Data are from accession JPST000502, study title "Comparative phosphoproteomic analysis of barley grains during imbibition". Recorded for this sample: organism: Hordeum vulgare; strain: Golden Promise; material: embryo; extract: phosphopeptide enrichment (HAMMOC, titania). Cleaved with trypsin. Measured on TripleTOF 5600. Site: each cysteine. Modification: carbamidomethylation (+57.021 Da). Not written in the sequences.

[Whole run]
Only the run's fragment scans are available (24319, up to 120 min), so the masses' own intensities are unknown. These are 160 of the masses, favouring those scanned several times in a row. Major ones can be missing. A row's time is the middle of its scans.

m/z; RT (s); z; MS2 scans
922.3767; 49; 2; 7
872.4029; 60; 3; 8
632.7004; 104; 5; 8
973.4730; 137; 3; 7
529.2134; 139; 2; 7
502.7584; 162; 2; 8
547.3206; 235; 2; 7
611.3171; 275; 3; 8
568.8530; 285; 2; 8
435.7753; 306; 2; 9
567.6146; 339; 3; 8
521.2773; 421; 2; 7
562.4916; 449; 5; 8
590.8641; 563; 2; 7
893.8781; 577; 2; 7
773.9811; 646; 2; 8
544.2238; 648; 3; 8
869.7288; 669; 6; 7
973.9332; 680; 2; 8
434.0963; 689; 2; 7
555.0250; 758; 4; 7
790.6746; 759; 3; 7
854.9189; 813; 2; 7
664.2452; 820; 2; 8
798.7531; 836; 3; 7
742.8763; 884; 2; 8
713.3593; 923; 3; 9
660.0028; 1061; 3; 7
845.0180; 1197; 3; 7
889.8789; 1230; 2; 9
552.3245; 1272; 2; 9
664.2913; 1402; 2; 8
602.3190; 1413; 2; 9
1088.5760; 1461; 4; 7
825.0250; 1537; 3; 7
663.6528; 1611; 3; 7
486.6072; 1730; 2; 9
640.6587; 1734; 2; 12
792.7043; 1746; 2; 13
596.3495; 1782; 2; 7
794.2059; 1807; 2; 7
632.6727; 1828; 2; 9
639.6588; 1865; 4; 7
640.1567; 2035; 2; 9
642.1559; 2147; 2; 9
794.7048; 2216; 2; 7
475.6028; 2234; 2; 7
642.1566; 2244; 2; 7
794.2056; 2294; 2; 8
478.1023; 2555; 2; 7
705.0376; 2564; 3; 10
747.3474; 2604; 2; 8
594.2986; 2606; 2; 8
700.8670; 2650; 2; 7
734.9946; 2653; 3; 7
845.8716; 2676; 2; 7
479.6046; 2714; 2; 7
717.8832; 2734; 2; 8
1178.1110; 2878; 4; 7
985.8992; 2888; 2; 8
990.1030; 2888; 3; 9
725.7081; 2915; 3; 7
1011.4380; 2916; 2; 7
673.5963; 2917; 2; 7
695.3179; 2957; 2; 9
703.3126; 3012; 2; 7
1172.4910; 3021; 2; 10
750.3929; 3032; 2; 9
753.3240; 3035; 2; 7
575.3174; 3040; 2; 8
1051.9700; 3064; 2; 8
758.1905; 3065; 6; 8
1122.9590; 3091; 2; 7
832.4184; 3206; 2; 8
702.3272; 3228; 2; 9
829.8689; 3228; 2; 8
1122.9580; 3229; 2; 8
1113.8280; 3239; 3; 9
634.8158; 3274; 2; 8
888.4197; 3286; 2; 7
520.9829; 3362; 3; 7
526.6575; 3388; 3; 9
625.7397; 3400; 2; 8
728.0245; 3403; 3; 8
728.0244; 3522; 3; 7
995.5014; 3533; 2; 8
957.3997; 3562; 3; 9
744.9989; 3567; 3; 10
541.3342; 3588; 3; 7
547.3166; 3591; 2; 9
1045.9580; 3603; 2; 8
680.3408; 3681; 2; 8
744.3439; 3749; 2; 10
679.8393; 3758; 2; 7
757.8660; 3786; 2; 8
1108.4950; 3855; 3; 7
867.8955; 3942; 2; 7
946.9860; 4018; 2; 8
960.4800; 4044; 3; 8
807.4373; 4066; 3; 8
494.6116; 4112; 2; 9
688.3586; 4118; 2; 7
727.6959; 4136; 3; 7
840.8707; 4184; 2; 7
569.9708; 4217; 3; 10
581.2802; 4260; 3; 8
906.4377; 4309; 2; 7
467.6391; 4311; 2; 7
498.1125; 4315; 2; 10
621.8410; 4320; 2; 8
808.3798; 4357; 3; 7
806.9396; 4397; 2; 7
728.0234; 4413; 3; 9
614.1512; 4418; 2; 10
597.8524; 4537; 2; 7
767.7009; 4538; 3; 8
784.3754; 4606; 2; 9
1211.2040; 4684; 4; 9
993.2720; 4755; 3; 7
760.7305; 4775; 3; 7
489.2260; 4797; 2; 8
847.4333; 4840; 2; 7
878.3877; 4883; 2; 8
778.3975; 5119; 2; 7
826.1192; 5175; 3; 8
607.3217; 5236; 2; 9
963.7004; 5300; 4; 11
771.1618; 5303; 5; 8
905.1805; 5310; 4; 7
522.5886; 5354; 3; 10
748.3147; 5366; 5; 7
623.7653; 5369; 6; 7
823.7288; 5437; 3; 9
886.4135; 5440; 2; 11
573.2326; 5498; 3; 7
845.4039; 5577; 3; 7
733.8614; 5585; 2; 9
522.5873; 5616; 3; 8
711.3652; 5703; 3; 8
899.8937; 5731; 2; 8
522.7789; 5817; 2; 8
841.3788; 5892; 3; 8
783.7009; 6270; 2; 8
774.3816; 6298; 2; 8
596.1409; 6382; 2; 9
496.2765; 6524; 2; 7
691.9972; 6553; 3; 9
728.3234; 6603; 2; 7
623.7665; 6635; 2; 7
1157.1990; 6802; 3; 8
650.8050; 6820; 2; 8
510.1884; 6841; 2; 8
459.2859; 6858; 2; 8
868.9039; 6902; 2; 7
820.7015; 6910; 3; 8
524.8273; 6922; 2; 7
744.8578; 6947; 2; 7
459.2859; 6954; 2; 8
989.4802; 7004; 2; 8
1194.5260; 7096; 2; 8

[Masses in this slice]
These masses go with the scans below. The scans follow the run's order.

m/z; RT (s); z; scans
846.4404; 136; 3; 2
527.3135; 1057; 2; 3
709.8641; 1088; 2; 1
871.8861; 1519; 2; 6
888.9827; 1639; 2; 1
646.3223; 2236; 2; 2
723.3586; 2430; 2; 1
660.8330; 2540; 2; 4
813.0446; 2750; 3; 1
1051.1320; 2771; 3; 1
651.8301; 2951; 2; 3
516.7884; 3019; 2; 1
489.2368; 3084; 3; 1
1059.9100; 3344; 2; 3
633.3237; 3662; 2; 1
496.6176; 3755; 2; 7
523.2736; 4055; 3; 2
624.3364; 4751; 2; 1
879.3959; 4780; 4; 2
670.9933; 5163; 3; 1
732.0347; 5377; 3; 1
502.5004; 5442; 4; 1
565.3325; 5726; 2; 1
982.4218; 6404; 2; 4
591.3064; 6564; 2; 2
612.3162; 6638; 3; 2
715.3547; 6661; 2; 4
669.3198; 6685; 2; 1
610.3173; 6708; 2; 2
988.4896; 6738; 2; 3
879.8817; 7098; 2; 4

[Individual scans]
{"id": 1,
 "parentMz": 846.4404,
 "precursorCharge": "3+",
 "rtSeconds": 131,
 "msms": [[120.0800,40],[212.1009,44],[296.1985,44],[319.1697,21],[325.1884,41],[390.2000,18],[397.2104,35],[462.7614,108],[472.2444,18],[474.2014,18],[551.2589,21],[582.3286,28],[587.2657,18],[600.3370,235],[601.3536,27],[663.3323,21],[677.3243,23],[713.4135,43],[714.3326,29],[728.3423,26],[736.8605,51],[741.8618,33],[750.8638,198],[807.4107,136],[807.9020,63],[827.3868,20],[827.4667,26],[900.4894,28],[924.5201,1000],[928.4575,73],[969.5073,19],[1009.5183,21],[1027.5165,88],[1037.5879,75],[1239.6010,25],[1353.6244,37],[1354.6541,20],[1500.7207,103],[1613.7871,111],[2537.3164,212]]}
Peptide call: VTLYQDAHVPDNFIPNIPLADGK (prob. 0.90)
Fragment assignments: y4 (390.20), y6 +PL (600.34), y7 +I (713.41), y8 +N (827.47), y9 +P (924.52), y9++ (462.76), y10 +I (1037.59), b8 (928.46), b9 +V (1027.52), b11 +PD (1239.60), b12 +N (1353.62), b12++ (677.32), b13 +F (1500.72), b13++ (750.86), b14 +I (1613.79), b14++ (807.41), b17++ +PNI (969.51), y6-H2O (582.33), y17-H2O++ (900.49), b3-H2O (296.20), b9-H2O (1009.52), b13-H2O++ (741.86), parent (2537.32), int(IPN) (325.19), int(PLAD) (397.21), int(PDNF) (474.20), imm. F (120.08)

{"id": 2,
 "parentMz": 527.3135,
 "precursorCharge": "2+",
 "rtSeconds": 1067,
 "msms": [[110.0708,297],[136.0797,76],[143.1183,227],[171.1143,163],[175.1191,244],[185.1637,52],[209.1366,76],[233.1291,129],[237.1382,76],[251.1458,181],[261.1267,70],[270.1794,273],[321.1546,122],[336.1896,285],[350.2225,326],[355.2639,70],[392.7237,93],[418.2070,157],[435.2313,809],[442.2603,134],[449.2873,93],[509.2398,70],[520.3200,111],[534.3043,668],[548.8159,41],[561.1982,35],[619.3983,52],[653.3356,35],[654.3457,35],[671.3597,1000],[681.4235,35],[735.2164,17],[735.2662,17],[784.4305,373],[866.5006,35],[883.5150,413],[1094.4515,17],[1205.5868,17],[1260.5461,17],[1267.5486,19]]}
Peptide call: AVVIHVPYR (prob. 0.99)
Fragment assignments: y1 +R (175.12), y3 +PY (435.23), y4 +V (534.30), y5 +H (671.36), y5++ (336.19), y6++ +I (392.72), y7 +V (883.52), y7++ (442.26), b2 +AV (171.11), b3 +V (270.18), b5 +IH (520.32), b6 +V (619.40), y2-NH3 (321.15), y3-NH3 (418.21), y5-NH3 (654.35), y7-NH3 (866.50), a2 (143.12), int(VVIH) (449.29), imm. H (110.07)

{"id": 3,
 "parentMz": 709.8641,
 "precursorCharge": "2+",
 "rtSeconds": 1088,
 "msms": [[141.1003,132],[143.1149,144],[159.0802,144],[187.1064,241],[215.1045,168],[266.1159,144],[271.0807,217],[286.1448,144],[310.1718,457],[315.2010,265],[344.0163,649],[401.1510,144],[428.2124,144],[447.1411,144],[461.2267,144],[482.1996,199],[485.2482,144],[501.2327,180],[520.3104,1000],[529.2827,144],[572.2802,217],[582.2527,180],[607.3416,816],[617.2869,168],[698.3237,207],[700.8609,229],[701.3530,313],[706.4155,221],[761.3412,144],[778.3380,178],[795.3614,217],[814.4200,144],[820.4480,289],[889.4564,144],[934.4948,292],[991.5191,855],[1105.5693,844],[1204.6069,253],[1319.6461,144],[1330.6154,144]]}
Peptide call: VDVNGNNVSPLYK (prob. 0.99)
Fragment assignments: y2 +YK (310.17), y4 +PL (520.31), y5 +S (607.34), y6 +V (706.42), y7 +N (820.45), y8 +N (934.49), y9 +G (991.52), y10 +N (1105.57), y12 +DV (1319.65), b2 +VD (215.10), b4 +VN (428.21), b6-NH3 (582.25), b8-NH3 (795.36), a2 (187.11), parent-H2O++ (700.86), parent-NH3++ (701.35)

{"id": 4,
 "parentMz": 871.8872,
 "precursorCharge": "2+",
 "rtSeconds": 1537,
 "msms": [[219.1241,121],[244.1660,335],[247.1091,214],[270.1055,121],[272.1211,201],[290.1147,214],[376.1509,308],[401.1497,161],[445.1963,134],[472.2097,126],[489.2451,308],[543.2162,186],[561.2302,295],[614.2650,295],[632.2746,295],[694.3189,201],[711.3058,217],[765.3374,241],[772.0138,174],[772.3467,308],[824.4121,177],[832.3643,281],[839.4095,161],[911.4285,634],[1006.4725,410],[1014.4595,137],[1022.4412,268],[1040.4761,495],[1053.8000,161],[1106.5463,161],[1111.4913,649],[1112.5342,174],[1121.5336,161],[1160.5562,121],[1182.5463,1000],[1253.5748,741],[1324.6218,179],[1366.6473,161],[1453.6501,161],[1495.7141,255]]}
Peptide call: SMAEAAAAESLQAST(+79.97)PK (prob. 0.70); SMAEAAAAESLQAS(+79.97)TPK (prob. 0.30)
The doubt is over which residue is modified.
Fragment assignments, taking the likeliest candidate: y2 +PK (244.17), y6 (711.31), y8 +SL (911.43), y9 +E (1040.48), y10 +A (1111.49), y11 +A (1182.55), y12 +A (1253.57), y13 +A (1324.62), y14 +E (1453.65), b3 +SMA (290.11), b6 +EAA (561.23), b7 +A (632.27), b9 +AE (832.36), y9-H2O (1022.44), b4-H2O (401.15), b6-H2O (543.22), b7-H2O (614.27), b11-H2O (1014.46)

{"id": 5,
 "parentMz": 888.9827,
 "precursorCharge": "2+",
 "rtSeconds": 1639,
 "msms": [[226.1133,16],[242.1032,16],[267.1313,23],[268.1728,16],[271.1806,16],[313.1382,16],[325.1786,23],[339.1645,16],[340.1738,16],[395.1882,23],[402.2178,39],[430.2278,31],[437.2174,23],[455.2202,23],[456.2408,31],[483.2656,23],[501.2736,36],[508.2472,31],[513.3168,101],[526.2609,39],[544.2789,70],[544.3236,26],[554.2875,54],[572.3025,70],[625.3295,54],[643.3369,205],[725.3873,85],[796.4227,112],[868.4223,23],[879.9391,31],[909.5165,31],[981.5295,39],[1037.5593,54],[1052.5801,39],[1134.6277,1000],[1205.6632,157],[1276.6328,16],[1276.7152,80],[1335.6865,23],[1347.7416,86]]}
Peptide call: ASTAVAAAPGAIAPDAPAVR (prob. 0.99)
Fragment assignments: y5 (513.32), y7 +PD (725.39), y8 +A (796.42), y9 +I (909.52), y11 +GA (1037.56), y12 +P (1134.63), y13 +A (1205.66), y14 +A (1276.72), y15 +A (1347.74), b5 (430.23), b6 +A (501.27), b7 +A (572.30), b8 +A (643.34), b12 (981.53), b13 +A (1052.58), b16 +PDA (1335.69), b6-H2O (483.27), b7-H2O (554.29), b8-H2O (625.33)

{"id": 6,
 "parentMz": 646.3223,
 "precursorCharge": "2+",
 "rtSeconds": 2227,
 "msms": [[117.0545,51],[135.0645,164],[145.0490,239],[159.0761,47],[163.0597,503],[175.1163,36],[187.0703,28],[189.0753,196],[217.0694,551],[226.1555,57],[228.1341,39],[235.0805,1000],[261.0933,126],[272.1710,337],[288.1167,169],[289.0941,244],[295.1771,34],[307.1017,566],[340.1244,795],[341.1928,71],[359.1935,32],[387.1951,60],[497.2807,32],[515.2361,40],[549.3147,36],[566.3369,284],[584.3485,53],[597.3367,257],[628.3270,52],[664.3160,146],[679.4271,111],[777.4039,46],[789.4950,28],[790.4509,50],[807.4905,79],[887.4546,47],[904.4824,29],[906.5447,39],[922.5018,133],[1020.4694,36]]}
Peptide call: TGEVQLPKS(+79.97)PR (prob. 0.99)
Fragment assignments: y1 +R (175.12), y2 +P (272.17), y5 +PKS(+79.97) (664.32), y6 +L (777.40), b2 +TG (159.08), b3 +E (288.12), b4 +V (387.20), b5 +Q (515.24), b6 +L (628.33), b9 +PKS(+79.97) (1020.47), y3-H3PO4 (341.19), y5-H3PO4 (566.34), y6-H3PO4 (679.43), y7-H3PO4 (807.49), y7-H2O (887.45), y8-H3PO4 (906.54), b9-H3PO4 (922.50), a4 (359.19), parent-H3PO4++ (597.34)

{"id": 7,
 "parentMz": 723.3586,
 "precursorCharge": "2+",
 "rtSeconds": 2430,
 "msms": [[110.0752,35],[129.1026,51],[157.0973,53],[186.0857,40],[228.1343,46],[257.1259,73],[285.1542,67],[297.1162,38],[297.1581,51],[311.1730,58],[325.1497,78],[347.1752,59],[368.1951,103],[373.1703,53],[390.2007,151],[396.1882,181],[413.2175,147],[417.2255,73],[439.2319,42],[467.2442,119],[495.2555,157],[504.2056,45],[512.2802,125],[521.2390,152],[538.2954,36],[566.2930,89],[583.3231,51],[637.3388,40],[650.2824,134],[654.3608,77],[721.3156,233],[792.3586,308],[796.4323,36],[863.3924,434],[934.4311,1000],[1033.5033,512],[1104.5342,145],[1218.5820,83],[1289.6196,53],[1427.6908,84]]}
Peptide call: GVANAVAAAAEMNEK (prob. 0.99)
Fragment assignments: y3 +NEK (390.20), y4 +M (521.24), y5 +E (650.28), y6 +A (721.32), y7 +A (792.36), y8 +A (863.39), y9 +A (934.43), y10 +V (1033.50), y11 +A (1104.53), y12 +N (1218.58), y13 +A (1289.62), b2 +GV (157.10), b3 +A (228.13), b5 +NA (413.22), b6 +V (512.28), b7 +A (583.32), b8 +A (654.36), b10 +AA (796.43), y3-NH3 (373.17), y4-NH3 (504.21), b4-NH3 (325.15), b5-NH3 (396.19), b6-NH3 (495.26), b7-NH3 (566.29), b8-NH3 (637.34), a2 (129.10), int(AN) (186.09), int(ANA) (257.13), int(VAN) (285.15)

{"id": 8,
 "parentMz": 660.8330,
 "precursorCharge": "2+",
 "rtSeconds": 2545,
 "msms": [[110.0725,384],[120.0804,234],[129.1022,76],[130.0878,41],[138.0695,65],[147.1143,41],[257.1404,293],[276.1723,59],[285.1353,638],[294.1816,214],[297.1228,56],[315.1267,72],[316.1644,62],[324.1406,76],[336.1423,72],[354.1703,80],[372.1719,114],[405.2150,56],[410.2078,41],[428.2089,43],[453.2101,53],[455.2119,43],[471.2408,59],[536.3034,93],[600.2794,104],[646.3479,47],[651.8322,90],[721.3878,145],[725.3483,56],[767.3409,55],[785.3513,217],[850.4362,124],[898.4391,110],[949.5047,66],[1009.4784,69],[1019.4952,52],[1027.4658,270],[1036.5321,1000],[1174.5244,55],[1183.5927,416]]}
Peptide call: HFSVEGQLEFK (prob. 0.99)
Fragment assignments: y1 +K (147.11), y2 +F (294.18), y4 +LE (536.30), y6 +GQ (721.39), y7 +E (850.44), y8 +V (949.50), y9 +S (1036.53), y10 +F (1183.59), b2 +HF (285.14), b3 +S (372.17), b4 +V (471.24), b5 +E (600.28), b7 +GQ (785.35), b8 +L (898.44), b9 +E (1027.47), y1-H2O (129.10), y1-NH3 (130.09), y2-H2O (276.17), y3-H2O (405.22), y5-H2O (646.35), y9-NH3 (1019.50), b7-H2O (767.34), b9-H2O (1009.48), a2 (257.14), parent-H2O++ (651.83), imm. H (110.07), imm. F (120.08)

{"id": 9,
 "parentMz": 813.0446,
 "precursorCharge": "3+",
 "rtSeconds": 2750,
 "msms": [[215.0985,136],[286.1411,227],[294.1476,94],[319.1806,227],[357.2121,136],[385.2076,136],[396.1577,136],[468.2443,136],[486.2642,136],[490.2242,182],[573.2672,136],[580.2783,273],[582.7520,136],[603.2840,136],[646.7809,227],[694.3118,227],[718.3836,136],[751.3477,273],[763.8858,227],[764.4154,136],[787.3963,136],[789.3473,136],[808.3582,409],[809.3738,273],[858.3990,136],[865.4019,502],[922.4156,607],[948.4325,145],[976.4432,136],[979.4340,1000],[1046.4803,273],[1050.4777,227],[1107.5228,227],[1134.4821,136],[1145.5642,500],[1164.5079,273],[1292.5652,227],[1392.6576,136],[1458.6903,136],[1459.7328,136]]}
Peptide call: AVDVTGPDGSFVQGGAGGGGGGGGGFGSR (prob. 0.90)
Fragment assignments: y6 (580.28), y9 +GGG (751.35), y10 +G (808.36), y11 +G (865.40), y12 +G (922.42), y13 +G (979.43), y13++ (490.22), y14 +A (1050.48), y16 +GG (1164.51), y16++ (582.75), y17 +Q (1292.57), y17++ (646.78), y24++ (976.44), b3 +AVD (286.14), b4 +V (385.21), b5 +T (486.26), b11 (1046.48), b12 +V (1145.56), b16 (1458.69), b5-H2O (468.24), a4 (357.21)

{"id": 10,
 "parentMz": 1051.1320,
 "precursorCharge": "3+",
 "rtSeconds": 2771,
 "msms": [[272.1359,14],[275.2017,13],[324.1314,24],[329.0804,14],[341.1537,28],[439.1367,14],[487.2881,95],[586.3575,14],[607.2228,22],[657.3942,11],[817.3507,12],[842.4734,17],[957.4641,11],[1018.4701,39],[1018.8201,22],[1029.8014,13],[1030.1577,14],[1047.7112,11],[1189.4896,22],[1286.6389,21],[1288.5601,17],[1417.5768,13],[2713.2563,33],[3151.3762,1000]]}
Peptide call: RDS(+79.97)PAPINEEVEM(+15.99)TEADDVDNAAVPDKK (prob. 0.90)
Fragment assignments: y4 (487.29), y5 +V (586.36), y6 +A (657.39), y8 +NA (842.47), y25 (2713.26), b2 +RD (272.14), b3 +S(+79.97) (439.14), b5 +PA (607.22), b10 (1189.49), b11 +V (1288.56), b3-H3PO4 (341.15), parent-H3PO4+++ (1018.47), parent-CH4SO+++ (1029.80), parent (3151.38)

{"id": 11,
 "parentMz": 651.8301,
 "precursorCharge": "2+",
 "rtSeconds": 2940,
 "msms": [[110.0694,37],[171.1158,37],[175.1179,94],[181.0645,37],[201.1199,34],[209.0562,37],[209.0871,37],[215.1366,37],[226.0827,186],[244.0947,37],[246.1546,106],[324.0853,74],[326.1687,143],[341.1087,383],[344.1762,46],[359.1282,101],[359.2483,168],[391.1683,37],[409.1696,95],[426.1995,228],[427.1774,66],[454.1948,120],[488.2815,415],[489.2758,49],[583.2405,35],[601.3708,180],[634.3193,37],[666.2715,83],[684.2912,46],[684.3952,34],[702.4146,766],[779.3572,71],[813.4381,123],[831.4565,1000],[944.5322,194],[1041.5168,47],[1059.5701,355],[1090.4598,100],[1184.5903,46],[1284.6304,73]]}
Peptide call: ENDLETIELAR (prob. 0.99)
Fragment assignments: y1 +R (175.12), y2 +A (246.15), y4 +EL (488.28), y5 +I (601.37), y6 +T (702.41), y7 +E (831.46), y8 +L (944.53), y9 +D (1059.57), b2 +EN (244.09), y6-H2O (684.40), y7-H2O (813.44), b2-H2O (226.08), b3-H2O (341.11), b4-H2O (454.19), b5-H2O (583.24), b6-H2O (684.29), int(TI) (215.14)

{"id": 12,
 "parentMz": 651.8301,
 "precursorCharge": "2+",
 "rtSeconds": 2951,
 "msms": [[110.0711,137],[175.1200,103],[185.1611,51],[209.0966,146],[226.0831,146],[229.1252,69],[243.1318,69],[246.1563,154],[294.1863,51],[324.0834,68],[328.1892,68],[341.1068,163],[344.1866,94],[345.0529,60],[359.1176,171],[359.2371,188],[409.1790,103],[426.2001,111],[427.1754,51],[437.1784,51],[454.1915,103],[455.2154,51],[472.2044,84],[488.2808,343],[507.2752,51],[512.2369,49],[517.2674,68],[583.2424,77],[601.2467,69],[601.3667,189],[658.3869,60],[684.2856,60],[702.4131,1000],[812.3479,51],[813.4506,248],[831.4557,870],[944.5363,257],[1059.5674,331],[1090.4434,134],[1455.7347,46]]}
Same precursor as scan 11 and at about the same time. Recurring here: that scan's y1, y2, y4, y5, y6, y7, y8 and y9.
Peptide call: ENDLETIELAR (prob. 0.99)
Fragment assignments: y1 +R (175.12), y2 +A (246.16), y3 +L (359.24), y4 +E (488.28), y5 +I (601.37), y6 +T (702.41), y7 +E (831.46), y8 +L (944.54), y9 +D (1059.57), b3 +END (359.12), b4 +L (472.20), b5 +E (601.25), y2-NH3 (229.13), y7-H2O (813.45), b2-H2O (226.08), b3-H2O (341.11), b4-H2O (454.19), b5-H2O (583.24), b6-H2O (684.29), int(LE) (243.13)

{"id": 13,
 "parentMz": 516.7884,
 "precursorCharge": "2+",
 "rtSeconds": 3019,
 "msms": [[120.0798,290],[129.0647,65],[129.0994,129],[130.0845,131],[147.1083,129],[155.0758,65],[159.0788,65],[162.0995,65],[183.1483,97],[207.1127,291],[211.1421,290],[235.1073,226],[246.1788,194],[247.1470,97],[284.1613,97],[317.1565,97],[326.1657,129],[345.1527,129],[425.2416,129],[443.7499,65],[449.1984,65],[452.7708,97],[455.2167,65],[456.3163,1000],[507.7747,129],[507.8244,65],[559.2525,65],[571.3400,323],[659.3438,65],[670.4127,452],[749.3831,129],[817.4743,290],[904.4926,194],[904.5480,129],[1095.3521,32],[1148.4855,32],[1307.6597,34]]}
Peptide call: GASFVDPLVK (prob. 0.99)
Fragment assignments: y2 +VK (246.18), y4 +PL (456.32), y5 +D (571.34), y6 +V (670.41), y7 +F (817.47), b2 +GA (129.06), y1-H2O (129.10), y1-NH3 (130.08), y8-H2O++ (443.75), b4-H2O (345.15), parent-H2O++ (507.77), int(PL-CO) (183.15), int(SF-CO) (207.11), int(PL) (211.14), int(SF) (235.11), int(DPL) (326.17), int(SFVD) (449.20), imm. F (120.08)

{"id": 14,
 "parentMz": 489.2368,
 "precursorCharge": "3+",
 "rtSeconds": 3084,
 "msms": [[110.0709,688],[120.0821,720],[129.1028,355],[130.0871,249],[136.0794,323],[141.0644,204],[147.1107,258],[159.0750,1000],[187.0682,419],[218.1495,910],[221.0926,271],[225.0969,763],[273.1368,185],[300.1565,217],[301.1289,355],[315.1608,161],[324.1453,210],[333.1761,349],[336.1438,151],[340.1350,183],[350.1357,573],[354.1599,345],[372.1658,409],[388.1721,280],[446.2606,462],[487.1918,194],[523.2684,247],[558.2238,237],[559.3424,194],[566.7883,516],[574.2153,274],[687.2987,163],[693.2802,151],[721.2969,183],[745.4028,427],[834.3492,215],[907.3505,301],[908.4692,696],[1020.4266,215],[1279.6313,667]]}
Peptide call: DAFSHYGEIIDAK (prob. 0.99)
Fragment assignments: y1 +K (147.11), y2 +A (218.15), y3 +D (333.18), y4 +I (446.26), y5 +I (559.34), y7 +GE (745.40), y8 +Y (908.47), y9++ +H (523.27), y10++ +S (566.79), y11 +F (1279.63), b2 +DA (187.07), b5 +FSH (558.22), b6 +Y (721.30), b8 +GE (907.35), b9 +I (1020.43), y1-H2O (129.10), y1-NH3 (130.09), y3-H2O (315.16), a2 (159.08), int(YG) (221.09), int(SH) (225.10), int(GEI) (300.16), int(HY) (301.13), int(YGE) (350.14), int(FSH) (372.17), int(HYGE) (487.19), imm. H (110.07), imm. F (120.08)

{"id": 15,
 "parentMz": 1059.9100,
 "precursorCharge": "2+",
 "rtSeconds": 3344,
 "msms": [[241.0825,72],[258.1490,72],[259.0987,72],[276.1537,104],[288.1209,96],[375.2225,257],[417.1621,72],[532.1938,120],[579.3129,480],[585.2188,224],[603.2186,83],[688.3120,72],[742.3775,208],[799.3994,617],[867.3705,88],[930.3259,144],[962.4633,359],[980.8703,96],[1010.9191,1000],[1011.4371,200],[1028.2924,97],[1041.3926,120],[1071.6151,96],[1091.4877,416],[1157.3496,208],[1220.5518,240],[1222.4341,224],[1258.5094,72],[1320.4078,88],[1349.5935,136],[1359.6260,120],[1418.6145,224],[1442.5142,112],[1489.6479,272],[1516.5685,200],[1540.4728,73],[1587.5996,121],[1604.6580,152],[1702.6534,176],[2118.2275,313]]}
Peptide call: SAEEDAS(+79.97)EEEYGYGFVEK (prob. 0.99)
Fragment assignments: y2 +EK (276.15), y3 +V (375.22), y5 +GF (579.31), y6 +Y (742.38), y7 +G (799.40), y8 +Y (962.46), y9 +E (1091.49), y10 +E (1220.55), y11 +E (1349.59), y12 +S(+79.97) (1516.57), y13 +A (1587.60), y14 +D (1702.65), y16++ +EE (980.87), b3 +SAE (288.12), b4 +E (417.16), b5 +D (532.19), b6 +A (603.22), b9 +S(+79.97)EE (1028.29), b10 +E (1157.35), b11 +Y (1320.41), b13 +GY (1540.47), y2-H2O (258.15), y12-H3PO4 (1418.61), y13-H3PO4 (1489.65), y14-H3PO4 (1604.66), y15-H3PO4++ (867.37), b6-H2O (585.22), b9-H3PO4 (930.33), b11-H3PO4 (1222.43), b13-H3PO4 (1442.51), parent-H3PO4++ (1010.92)

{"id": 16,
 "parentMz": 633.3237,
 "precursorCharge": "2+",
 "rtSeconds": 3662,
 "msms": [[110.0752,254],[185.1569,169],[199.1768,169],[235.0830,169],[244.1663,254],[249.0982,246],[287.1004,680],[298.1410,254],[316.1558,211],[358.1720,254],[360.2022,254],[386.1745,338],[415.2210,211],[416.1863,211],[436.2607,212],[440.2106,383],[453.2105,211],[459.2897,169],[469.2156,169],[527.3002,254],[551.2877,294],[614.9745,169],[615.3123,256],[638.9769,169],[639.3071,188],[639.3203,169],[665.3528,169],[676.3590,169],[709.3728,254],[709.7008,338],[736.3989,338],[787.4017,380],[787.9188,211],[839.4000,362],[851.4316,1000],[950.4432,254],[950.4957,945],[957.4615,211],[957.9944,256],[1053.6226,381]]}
Peptide call: DSIVDASAAVW(+3.99)K (prob. 0.40); none of these (prob. 0.60)
Fragment assignments: y3 +VW(+3.99)K (436.26), y6 +SAA (665.35), y7 +A (736.40), y8 +D (851.43), y9 +V (950.50), b3 +DSI (316.16), b4 +V (415.22), b3-H2O (298.14)

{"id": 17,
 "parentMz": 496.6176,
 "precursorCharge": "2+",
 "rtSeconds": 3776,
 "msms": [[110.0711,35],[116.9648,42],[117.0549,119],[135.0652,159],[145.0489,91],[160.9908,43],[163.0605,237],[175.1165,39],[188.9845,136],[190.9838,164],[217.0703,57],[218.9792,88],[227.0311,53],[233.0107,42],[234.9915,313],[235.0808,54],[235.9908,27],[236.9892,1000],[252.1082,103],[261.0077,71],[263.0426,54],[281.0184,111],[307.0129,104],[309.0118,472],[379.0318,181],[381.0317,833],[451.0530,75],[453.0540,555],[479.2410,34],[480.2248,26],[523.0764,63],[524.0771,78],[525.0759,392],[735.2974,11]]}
Peptide call: none found

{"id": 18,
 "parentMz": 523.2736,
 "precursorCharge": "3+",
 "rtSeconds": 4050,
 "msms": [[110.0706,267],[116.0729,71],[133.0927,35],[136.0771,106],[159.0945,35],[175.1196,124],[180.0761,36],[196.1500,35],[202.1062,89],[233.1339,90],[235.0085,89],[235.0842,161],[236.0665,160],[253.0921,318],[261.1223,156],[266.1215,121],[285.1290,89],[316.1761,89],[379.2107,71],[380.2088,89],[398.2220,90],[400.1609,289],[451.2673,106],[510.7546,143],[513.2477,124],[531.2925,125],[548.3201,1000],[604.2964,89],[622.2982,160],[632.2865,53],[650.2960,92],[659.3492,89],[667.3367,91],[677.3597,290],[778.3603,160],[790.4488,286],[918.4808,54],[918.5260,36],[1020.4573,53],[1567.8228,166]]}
Peptide call: DHFLHQLEPYLR (prob. 0.99)
Fragment assignments: y1 +R (175.12), y3 +YL (451.27), y4 +P (548.32), y5 +E (677.36), y6 +L (790.45), b2 +DH (253.09), b3 +F (400.16), b4 +L (513.25), b5 +H (650.30), b6 +Q (778.36), b8++ +LE (510.75), y4-NH3 (531.29), y5-H2O (659.35), b2-H2O (235.08), b5-H2O (632.29), int(PY) (261.12), int(LHQ) (379.21), int(HFL) (398.22), imm. H (110.07), imm. Y (136.08)

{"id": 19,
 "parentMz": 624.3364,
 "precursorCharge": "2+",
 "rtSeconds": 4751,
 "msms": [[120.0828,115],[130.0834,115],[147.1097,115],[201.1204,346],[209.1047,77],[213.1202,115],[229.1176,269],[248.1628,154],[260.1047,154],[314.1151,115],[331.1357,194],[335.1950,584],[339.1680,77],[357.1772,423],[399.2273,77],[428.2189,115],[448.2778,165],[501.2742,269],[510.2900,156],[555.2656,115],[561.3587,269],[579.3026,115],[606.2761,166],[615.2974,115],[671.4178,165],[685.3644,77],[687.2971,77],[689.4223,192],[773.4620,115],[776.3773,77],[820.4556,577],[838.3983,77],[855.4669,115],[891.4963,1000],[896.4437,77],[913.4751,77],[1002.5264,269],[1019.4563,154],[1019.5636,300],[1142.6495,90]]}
Peptide call: DLQAMQLLSTK (prob. 0.99)
Fragment assignments: y2 +TK (248.16), y3 +S (335.20), y4 +L (448.28), y5 +L (561.36), y6 +Q (689.42), y7 +M (820.46), y8 +A (891.50), y9 +Q (1019.56), y9++ (510.29), b2 +DL (229.12), b3 +Q (357.18), b4 +A (428.22), b8 (913.48), y6-H2O (671.42), y9-NH3 (1002.53), y9-H2O++ (501.27), b3-H2O (339.17), b8-NH3 (896.44), a2 (201.12), int(MQ) (260.10)

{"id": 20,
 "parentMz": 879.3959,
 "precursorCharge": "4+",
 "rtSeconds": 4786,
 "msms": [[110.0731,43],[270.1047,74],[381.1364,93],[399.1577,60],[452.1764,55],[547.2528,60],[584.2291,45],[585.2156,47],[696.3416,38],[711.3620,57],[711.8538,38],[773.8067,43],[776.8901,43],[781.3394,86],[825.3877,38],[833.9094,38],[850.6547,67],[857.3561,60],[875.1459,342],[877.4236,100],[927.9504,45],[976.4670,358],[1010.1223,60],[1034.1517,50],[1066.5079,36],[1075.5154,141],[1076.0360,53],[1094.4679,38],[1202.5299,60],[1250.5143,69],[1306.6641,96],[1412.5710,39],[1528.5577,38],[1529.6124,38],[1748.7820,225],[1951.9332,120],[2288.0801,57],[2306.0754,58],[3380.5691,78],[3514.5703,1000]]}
Peptide call: QGTEADTATHVSS(+79.97)PTPTSNMDNAGSYAEAVLRR (prob. 0.70); QGTEADTATHVS(+79.97)SPTPTSNMDNAGSYAEAVLRR (prob. 0.10); none of these (prob. 0.20)
The doubt is over which residue is modified.
Fragment assignments, taking the likeliest candidate: y12 (1306.66), y13++ +D (711.36), y14++ +M (776.89), y15++ +N (833.91), y16++ +S (877.42), y17++ +T (927.95), y18 +P (1951.93), y18++ (976.47), y20++ +PT (1075.52), y22++ +SS(+79.97) (1202.53), y28+++ (1010.12), y15-NH3++ (825.39), y20-H2O++ (1066.51), y22-H3PO4 (2306.08), b3-NH3 (270.10), b4-NH3 (399.16), b6-H2O (584.23), b6-NH3 (585.22), b9-H2O (857.36), b11-NH3 (1094.47), b11-H2O++ (547.25), b15-NH3++ (773.81), parent-NH3++++ (875.15), parent (3514.57), imm. H (110.07)

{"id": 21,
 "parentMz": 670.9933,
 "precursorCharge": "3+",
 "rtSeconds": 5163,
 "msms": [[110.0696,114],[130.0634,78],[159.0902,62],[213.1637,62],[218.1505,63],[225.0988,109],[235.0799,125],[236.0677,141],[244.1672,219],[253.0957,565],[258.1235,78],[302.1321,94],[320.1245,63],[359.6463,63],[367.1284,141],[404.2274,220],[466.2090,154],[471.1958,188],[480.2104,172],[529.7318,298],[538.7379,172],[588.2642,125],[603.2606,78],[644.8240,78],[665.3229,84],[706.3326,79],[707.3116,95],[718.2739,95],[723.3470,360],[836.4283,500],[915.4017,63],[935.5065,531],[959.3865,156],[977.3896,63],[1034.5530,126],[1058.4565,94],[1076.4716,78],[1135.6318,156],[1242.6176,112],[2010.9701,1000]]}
Peptide call: DHGGVHDGTTVVLW(+3.99)EWAK (prob. 0.85); none of these (prob. 0.15)
Fragment assignments: y2 +AK (218.15), y3 +W (404.23), y5 +W(+3.99)E (723.35), y6 +L (836.43), y7 +V (935.51), y8 +V (1034.55), y9 +T (1135.63), b2 +DH (253.10), b5 +GGV (466.21), b6 +H (603.26), b6++ (302.13), b7++ +D (359.65), b10 +GTT (977.39), b11 +V (1076.47), b11++ (538.74), b12++ +V (588.26), b13++ +L (644.82), y5-NH3 (706.33), b2-H2O (235.08), b10-H2O (959.39), b10-H2O++ (480.21), b11-H2O (1058.46), b11-H2O++ (529.73), a2 (225.10), parent-NH3+++ (665.32), parent (2010.97), int(WA) (258.12), int(W(+3.99)E) (320.12), imm. H (110.07), imm. W (159.09)

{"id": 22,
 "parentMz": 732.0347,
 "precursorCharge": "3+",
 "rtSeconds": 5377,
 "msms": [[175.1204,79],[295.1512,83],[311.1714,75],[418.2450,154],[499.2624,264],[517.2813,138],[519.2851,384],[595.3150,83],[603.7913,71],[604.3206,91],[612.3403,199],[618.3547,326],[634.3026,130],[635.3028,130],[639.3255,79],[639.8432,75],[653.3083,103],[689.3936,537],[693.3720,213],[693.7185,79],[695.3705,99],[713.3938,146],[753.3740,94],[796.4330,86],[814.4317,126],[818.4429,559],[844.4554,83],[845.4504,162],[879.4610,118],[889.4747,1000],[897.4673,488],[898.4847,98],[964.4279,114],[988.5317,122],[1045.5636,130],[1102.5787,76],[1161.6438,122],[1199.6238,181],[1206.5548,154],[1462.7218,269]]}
Peptide call: NRLDLTTT(+79.97)PGGVAEAVTTAAR (prob. 0.90); NRLDLTT(+79.97)TPGGVAEAVTTAAR (prob. 0.05)
The doubt is over which residue is modified.
Fragment assignments, taking the likeliest candidate: y1 +R (175.12), y4 +TAA (418.25), y5 +T (519.29), y6 +V (618.35), y7 +A (689.39), y8 +E (818.44), y9 +A (889.47), y10 +V (988.53), y11 +G (1045.56), y12 +G (1102.58), y13 +P (1199.62), b4 (499.26), b5 +L (612.34), b6 +T (713.39), b7 +T (814.43), b11 (1206.55), b11++ (603.79), b12++ +V (653.31), b5-NH3 (595.32), b6-H2O (695.37), b7-H2O (796.43), b8-H3PO4 (897.47), b12-H3PO4++ (604.32), b13-H3PO4++ (639.84), int(PGGV) (311.17)

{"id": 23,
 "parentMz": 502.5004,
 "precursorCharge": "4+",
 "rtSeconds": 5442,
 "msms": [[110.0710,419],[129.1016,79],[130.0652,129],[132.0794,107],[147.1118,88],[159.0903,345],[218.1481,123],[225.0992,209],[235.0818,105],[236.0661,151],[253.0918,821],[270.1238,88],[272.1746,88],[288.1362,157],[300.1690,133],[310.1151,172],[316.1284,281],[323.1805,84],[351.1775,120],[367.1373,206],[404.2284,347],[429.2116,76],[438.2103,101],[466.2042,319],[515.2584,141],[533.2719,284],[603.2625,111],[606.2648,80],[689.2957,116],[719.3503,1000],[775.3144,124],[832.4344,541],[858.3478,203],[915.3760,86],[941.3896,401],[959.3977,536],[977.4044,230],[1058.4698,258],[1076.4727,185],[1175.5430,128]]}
Against scan 21, the neutral mass is about 3.99 Da lighter. Shared peaks include that scan's b2, b5, b6, b10, b11, y2 and y3. Moved by the same mass: scan 21's y5 to 719.35, y6 to 832.43.
Peptide call: DHGGVHDGTTVVLWEWAK (prob. 0.99)
Fragment assignments: y1 +K (147.11), y2 +A (218.15), y3 +W (404.23), y4 +E (533.27), y5 +W (719.35), y6 +L (832.43), b2 +DH (253.09), b3 +G (310.12), b4 +G (367.14), b5 +V (466.20), b6 +H (603.26), b8 +DG (775.31), b10 +TT (977.40), b11 +V (1076.47), b12 +V (1175.54), y1-H2O (129.10), y4-H2O (515.26), y5-H2O++ (351.18), b2-H2O (235.08), b9-H2O (858.35), b10-H2O (959.40), b11-H2O (1058.47), a2 (225.10), a5 (438.21), int(LW-CO) (272.17), int(WE-CO) (288.14), int(LW) (300.17), int(WE) (316.13), int(LWE) (429.21), imm. H (110.07), imm. W (159.09)

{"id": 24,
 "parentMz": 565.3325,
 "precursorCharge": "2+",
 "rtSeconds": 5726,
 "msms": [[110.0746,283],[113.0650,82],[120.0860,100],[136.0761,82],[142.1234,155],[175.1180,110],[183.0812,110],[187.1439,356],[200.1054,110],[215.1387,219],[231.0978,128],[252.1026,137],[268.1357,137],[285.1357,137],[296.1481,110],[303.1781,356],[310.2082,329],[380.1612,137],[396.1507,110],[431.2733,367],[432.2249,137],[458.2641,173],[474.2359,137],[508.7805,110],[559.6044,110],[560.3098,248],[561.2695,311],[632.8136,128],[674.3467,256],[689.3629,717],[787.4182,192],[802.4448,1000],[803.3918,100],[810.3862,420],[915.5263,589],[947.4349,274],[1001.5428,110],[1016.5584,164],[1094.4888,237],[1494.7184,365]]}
Peptide call: LTIIEEQRK (prob. 0.99)
Fragment assignments: y3 +QRK (431.27), y4 +E (560.31), y5 +E (689.36), y6 +I (802.44), y7 +I (915.53), y7++ (458.26), y8 +T (1016.56), y8++ (508.78), b2 +LT (215.14), b3-H2O (310.21), a2 (187.14)

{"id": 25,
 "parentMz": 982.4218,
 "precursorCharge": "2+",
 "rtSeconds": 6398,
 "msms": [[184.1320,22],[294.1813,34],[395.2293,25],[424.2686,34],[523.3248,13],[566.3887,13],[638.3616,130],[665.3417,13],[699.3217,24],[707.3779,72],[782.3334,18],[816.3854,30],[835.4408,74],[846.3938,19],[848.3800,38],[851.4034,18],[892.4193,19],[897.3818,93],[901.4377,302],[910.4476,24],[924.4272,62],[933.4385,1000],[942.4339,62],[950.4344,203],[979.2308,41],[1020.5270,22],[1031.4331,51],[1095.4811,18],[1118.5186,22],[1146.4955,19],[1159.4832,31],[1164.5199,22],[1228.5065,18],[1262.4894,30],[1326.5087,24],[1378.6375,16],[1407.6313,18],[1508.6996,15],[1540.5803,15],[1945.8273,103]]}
Peptide call: AVPRVDS(+79.97)QGQM(+15.99)CGSTFK (prob. 0.99)
Fragment assignments: y2 +FK (294.18), y3 +T (395.23), y6 +CGS (699.32), y9 +GQM(+15.99) (1031.43), y10 +Q (1159.48), y11 +S(+79.97) (1326.51), y13 +VD (1540.58), y15++ +PR (897.38), b4 (424.27), b5 +V (523.32), b6 +D (638.36), b10 (1118.52), y11-H3PO4 (1228.51), y11-CH4SO (1262.49), y15-H3PO4++ (848.38), b7-H3PO4 (707.38), b8-H3PO4 (835.44), b10-H3PO4 (1020.53), parent-H3PO4++ (933.44)

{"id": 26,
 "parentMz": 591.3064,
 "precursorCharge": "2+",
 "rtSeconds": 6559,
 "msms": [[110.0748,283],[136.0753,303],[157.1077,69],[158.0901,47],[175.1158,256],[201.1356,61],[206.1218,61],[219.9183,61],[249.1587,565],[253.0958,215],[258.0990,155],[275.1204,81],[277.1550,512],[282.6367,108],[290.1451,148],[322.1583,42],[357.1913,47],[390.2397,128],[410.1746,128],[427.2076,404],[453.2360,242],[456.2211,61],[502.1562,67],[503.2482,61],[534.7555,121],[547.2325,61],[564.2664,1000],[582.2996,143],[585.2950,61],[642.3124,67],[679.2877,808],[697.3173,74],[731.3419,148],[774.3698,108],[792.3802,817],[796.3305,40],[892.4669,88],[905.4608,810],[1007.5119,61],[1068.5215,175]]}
Peptide call: LYILDHHDR (prob. 0.99)
Fragment assignments: y1 +R (175.12), y2 +D (290.15), y3 +H (427.21), y4 +H (564.27), y4++ (282.64), y5 +D (679.29), y6 +L (792.38), y7 +I (905.46), y7++ (453.24), y8 +Y (1068.52), y8++ (534.76), b2 +LY (277.16), b3 +I (390.24), b7 (892.47), b8 +D (1007.51), y1-H2O (157.11), y1-NH3 (158.09), y3-NH3 (410.17), y4-NH3 (547.23), y6-H2O (774.37), a2 (249.16), parent-H2O++ (582.30), int(DH) (253.10), imm. Y (136.08)

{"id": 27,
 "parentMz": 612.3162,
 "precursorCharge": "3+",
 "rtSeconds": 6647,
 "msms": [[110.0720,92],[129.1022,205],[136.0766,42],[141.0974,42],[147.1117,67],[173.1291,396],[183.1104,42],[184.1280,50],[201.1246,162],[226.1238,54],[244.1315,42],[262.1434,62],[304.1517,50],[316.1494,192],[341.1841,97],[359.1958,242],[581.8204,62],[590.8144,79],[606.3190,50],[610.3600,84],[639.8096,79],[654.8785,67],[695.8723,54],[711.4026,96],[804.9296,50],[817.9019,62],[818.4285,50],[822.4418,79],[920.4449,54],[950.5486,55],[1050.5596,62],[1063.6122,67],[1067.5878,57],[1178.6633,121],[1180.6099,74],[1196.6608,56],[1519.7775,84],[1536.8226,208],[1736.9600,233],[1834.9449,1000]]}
Peptide call: SIDIKPRIS(+79.97)EEKPDK (prob. 0.99)
Fragment assignments: y1 +K (147.11), y2 +D (262.14), y3 +P (359.20), y10++ (639.81), y12 +IK (1519.78), y13++ +D (817.90), b2 +SI (201.12), b3 +D (316.15), y1-H2O (129.10), y2-H2O (244.13), y3-H2O (341.18), y10-H3PO4 (1180.61), y10-H3PO4++ (590.81), y11-H3PO4++ (654.88), y12-H3PO4++ (711.40), y13-H3PO4 (1536.82), b2-H2O (183.11), a2 (173.13), parent-H2O+++ (606.32)

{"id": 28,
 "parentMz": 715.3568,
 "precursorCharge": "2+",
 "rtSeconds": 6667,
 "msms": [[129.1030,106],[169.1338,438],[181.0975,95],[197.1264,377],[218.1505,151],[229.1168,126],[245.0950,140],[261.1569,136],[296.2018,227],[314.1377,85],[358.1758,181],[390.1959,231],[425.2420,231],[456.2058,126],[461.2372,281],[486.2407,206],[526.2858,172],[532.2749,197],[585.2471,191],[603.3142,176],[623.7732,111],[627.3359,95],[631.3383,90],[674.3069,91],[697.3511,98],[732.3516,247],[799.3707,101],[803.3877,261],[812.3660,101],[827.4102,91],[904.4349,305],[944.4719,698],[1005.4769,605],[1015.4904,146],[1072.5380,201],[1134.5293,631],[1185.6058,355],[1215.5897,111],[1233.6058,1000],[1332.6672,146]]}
Peptide call: PM(+15.99)LGAPTDAAEVNK (prob. 0.95)
Fragment assignments: y2 +NK (261.16), y6 (631.34), y9 +PTD (944.47), y10 +A (1015.49), y11 +G (1072.54), y12 +L (1185.61), y13 +M(+15.99) (1332.67), b2 +PM(+15.99) (245.10), b3 +L (358.18), b5 +GA (486.24), b8 +PTD (799.37), y1-H2O (129.10), b2-CH4SO (181.10), int(PTD) (314.14)

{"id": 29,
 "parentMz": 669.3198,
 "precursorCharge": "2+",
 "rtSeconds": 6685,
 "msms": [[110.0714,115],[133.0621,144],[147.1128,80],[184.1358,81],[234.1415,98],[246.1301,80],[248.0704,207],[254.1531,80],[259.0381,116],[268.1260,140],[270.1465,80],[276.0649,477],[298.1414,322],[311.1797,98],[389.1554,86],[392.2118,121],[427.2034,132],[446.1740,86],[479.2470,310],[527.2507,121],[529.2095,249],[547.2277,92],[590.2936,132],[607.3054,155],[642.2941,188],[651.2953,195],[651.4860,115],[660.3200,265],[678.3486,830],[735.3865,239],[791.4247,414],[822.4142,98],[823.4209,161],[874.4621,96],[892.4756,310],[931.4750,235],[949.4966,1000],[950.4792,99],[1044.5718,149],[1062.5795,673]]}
Peptide call: DCLGTIAQSGTSK (prob. 0.99)
Fragment assignments: y1 +K (147.11), y2 +S (234.14), y4 +GT (392.21), y5 +S (479.25), y6 +Q (607.31), y7 +A (678.35), y8 +I (791.42), y9 +T (892.48), y10 +G (949.50), y11 +L (1062.58), b2 +DC (276.06), b3 +L (389.16), b4 +G (446.17), b5 +T (547.23), y9-H2O (874.46), y10-H2O (931.48), y11-H2O (1044.57), b5-H2O (529.21), b6-H2O (642.29), a2 (248.07), parent-H2O++ (660.32)

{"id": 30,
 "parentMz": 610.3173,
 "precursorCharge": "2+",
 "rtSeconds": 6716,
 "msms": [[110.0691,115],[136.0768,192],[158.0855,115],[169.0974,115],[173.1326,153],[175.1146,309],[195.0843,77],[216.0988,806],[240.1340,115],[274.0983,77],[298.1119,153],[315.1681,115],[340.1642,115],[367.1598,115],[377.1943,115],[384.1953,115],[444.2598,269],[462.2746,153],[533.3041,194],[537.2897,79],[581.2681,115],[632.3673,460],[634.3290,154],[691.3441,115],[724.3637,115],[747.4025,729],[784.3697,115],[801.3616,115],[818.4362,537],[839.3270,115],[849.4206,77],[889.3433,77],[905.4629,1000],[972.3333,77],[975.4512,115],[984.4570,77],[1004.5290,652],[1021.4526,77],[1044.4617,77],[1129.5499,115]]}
Peptide call: TNVSADVASTVR (prob. 0.99)
Fragment assignments: y4 (462.27), y5 +A (533.30), y6 +V (632.37), y7 +D (747.40), y8 +A (818.44), y9 +S (905.46), y10 +V (1004.53), b2 +TN (216.10), b3 +V (315.17), y4-H2O (444.26), b4-H2O (384.20)

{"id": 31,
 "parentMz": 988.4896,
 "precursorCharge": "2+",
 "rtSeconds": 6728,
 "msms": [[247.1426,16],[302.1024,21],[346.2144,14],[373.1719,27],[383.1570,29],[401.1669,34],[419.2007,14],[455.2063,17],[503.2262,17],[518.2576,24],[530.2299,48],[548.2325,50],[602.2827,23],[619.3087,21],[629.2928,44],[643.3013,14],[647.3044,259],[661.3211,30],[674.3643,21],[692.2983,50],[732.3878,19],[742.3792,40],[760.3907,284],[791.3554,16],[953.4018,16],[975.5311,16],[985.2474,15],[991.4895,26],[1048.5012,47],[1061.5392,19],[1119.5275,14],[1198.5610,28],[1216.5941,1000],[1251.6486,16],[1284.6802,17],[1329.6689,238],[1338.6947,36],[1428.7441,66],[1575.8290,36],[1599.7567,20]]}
Peptide call: EGDVFVIPAGSIVYSANTH (prob. 0.99)
Fragment assignments: y6 (692.30), y7 +V (791.36), y9 +SI (991.49), y10 +G (1048.50), y11 +A (1119.53), y12 +P (1216.59), y13 +I (1329.67), y14 +V (1428.74), y15 +F (1575.83), b3 +EGD (302.10), b4 +V (401.17), b5 +F (548.23), b6 +V (647.30), b7 +I (760.39), b13 (1284.68), b4-H2O (383.16), b5-H2O (530.23), b6-H2O (629.29), b7-H2O (742.38), a4 (373.17), a6 (619.31), a7 (732.39), int(VF) (247.14), int(VFV) (346.21)

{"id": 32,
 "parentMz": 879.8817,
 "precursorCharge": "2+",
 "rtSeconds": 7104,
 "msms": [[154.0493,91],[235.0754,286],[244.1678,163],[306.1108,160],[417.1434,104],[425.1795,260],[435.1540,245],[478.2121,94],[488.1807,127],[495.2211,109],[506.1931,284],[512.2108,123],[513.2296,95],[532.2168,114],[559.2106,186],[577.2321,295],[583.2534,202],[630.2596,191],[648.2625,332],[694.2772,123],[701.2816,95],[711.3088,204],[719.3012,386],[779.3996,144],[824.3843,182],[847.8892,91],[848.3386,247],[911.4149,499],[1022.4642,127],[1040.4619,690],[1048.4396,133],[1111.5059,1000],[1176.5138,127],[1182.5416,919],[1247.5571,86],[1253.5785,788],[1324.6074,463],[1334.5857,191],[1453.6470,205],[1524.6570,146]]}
Peptide call: SM(+15.99)AEAAAAESLQAST(+79.97)PK (prob. 0.98)
Fragment assignments: y2 +PK (244.17), y3 +T(+79.97) (425.18), y4 +S (512.21), y5 +A (583.25), y6 +Q (711.31), y7 +L (824.38), y8 +S (911.41), y9 +E (1040.46), y10 +A (1111.51), y11 +A (1182.54), y12 +A (1253.58), y13 +A (1324.61), y14 +E (1453.65), b2 +SM(+15.99) (235.08), b3 +A (306.11), b4 +E (435.15), b5 +A (506.19), b6 +A (577.23), b7 +A (648.26), b8 +A (719.30), b9 +E (848.34), b12 +SLQ (1176.51), b13 +A (1247.56), b14 +S (1334.59), y6-NH3 (694.28), y9-H2O (1022.46), b4-H2O (417.14), b5-H2O (488.18), b6-CH4SO (513.23), b6-H2O (559.21), b7-H2O (630.26), b8-H2O (701.28), parent-CH4SO++ (847.89)

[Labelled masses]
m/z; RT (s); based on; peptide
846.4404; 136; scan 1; VTLYQDAHVPDNFIPNIPLADGK
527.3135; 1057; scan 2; AVVIHVPYR
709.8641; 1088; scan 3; VDVNGNNVSPLYK
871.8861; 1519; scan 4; SMAEAAAAESLQAST(+79.97)PK (site uncertain)
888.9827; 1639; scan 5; ASTAVAAAPGAIAPDAPAVR
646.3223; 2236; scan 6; TGEVQLPKS(+79.97)PR
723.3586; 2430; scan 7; GVANAVAAAAEMNEK
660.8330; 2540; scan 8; HFSVEGQLEFK
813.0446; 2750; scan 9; AVDVTGPDGSFVQGGAGGGGGGGGGFGSR
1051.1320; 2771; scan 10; RDS(+79.97)PAPINEEVEM(+15.99)TEADDVDNAAVPDKK
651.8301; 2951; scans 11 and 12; ENDLETIELAR
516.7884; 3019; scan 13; GASFVDPLVK
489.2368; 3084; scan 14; DAFSHYGEIIDAK
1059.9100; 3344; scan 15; SAEEDAS(+79.97)EEEYGYGFVEK
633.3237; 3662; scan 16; DSIVDASAAVW(+3.99)K (only a guess)
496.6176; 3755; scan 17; no label
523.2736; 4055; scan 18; DHFLHQLEPYLR
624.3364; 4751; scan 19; DLQAMQLLSTK
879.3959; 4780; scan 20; QGTEADTATHVSS(+79.97)PTPTSNMDNAGSYAEAVLRR (uncertain)
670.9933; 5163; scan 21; DHGGVHDGTTVVLW(+3.99)EWAK
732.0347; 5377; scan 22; NRLDLTTT(+79.97)PGGVAEAVTTAAR (site uncertain)
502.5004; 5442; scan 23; DHGGVHDGTTVVLWEWAK
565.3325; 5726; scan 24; LTIIEEQRK
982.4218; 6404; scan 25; AVPRVDS(+79.97)QGQM(+15.99)CGSTFK
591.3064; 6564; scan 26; LYILDHHDR
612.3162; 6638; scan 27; SIDIKPRIS(+79.97)EEKPDK
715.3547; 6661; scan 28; PM(+15.99)LGAPTDAAEVNK
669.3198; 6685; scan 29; DCLGTIAQSGTSK
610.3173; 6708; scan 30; TNVSADVASTVR
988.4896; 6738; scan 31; EGDVFVIPAGSIVYSANTH
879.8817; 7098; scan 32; SM(+15.99)AEAAAAESLQAST(+79.97)PK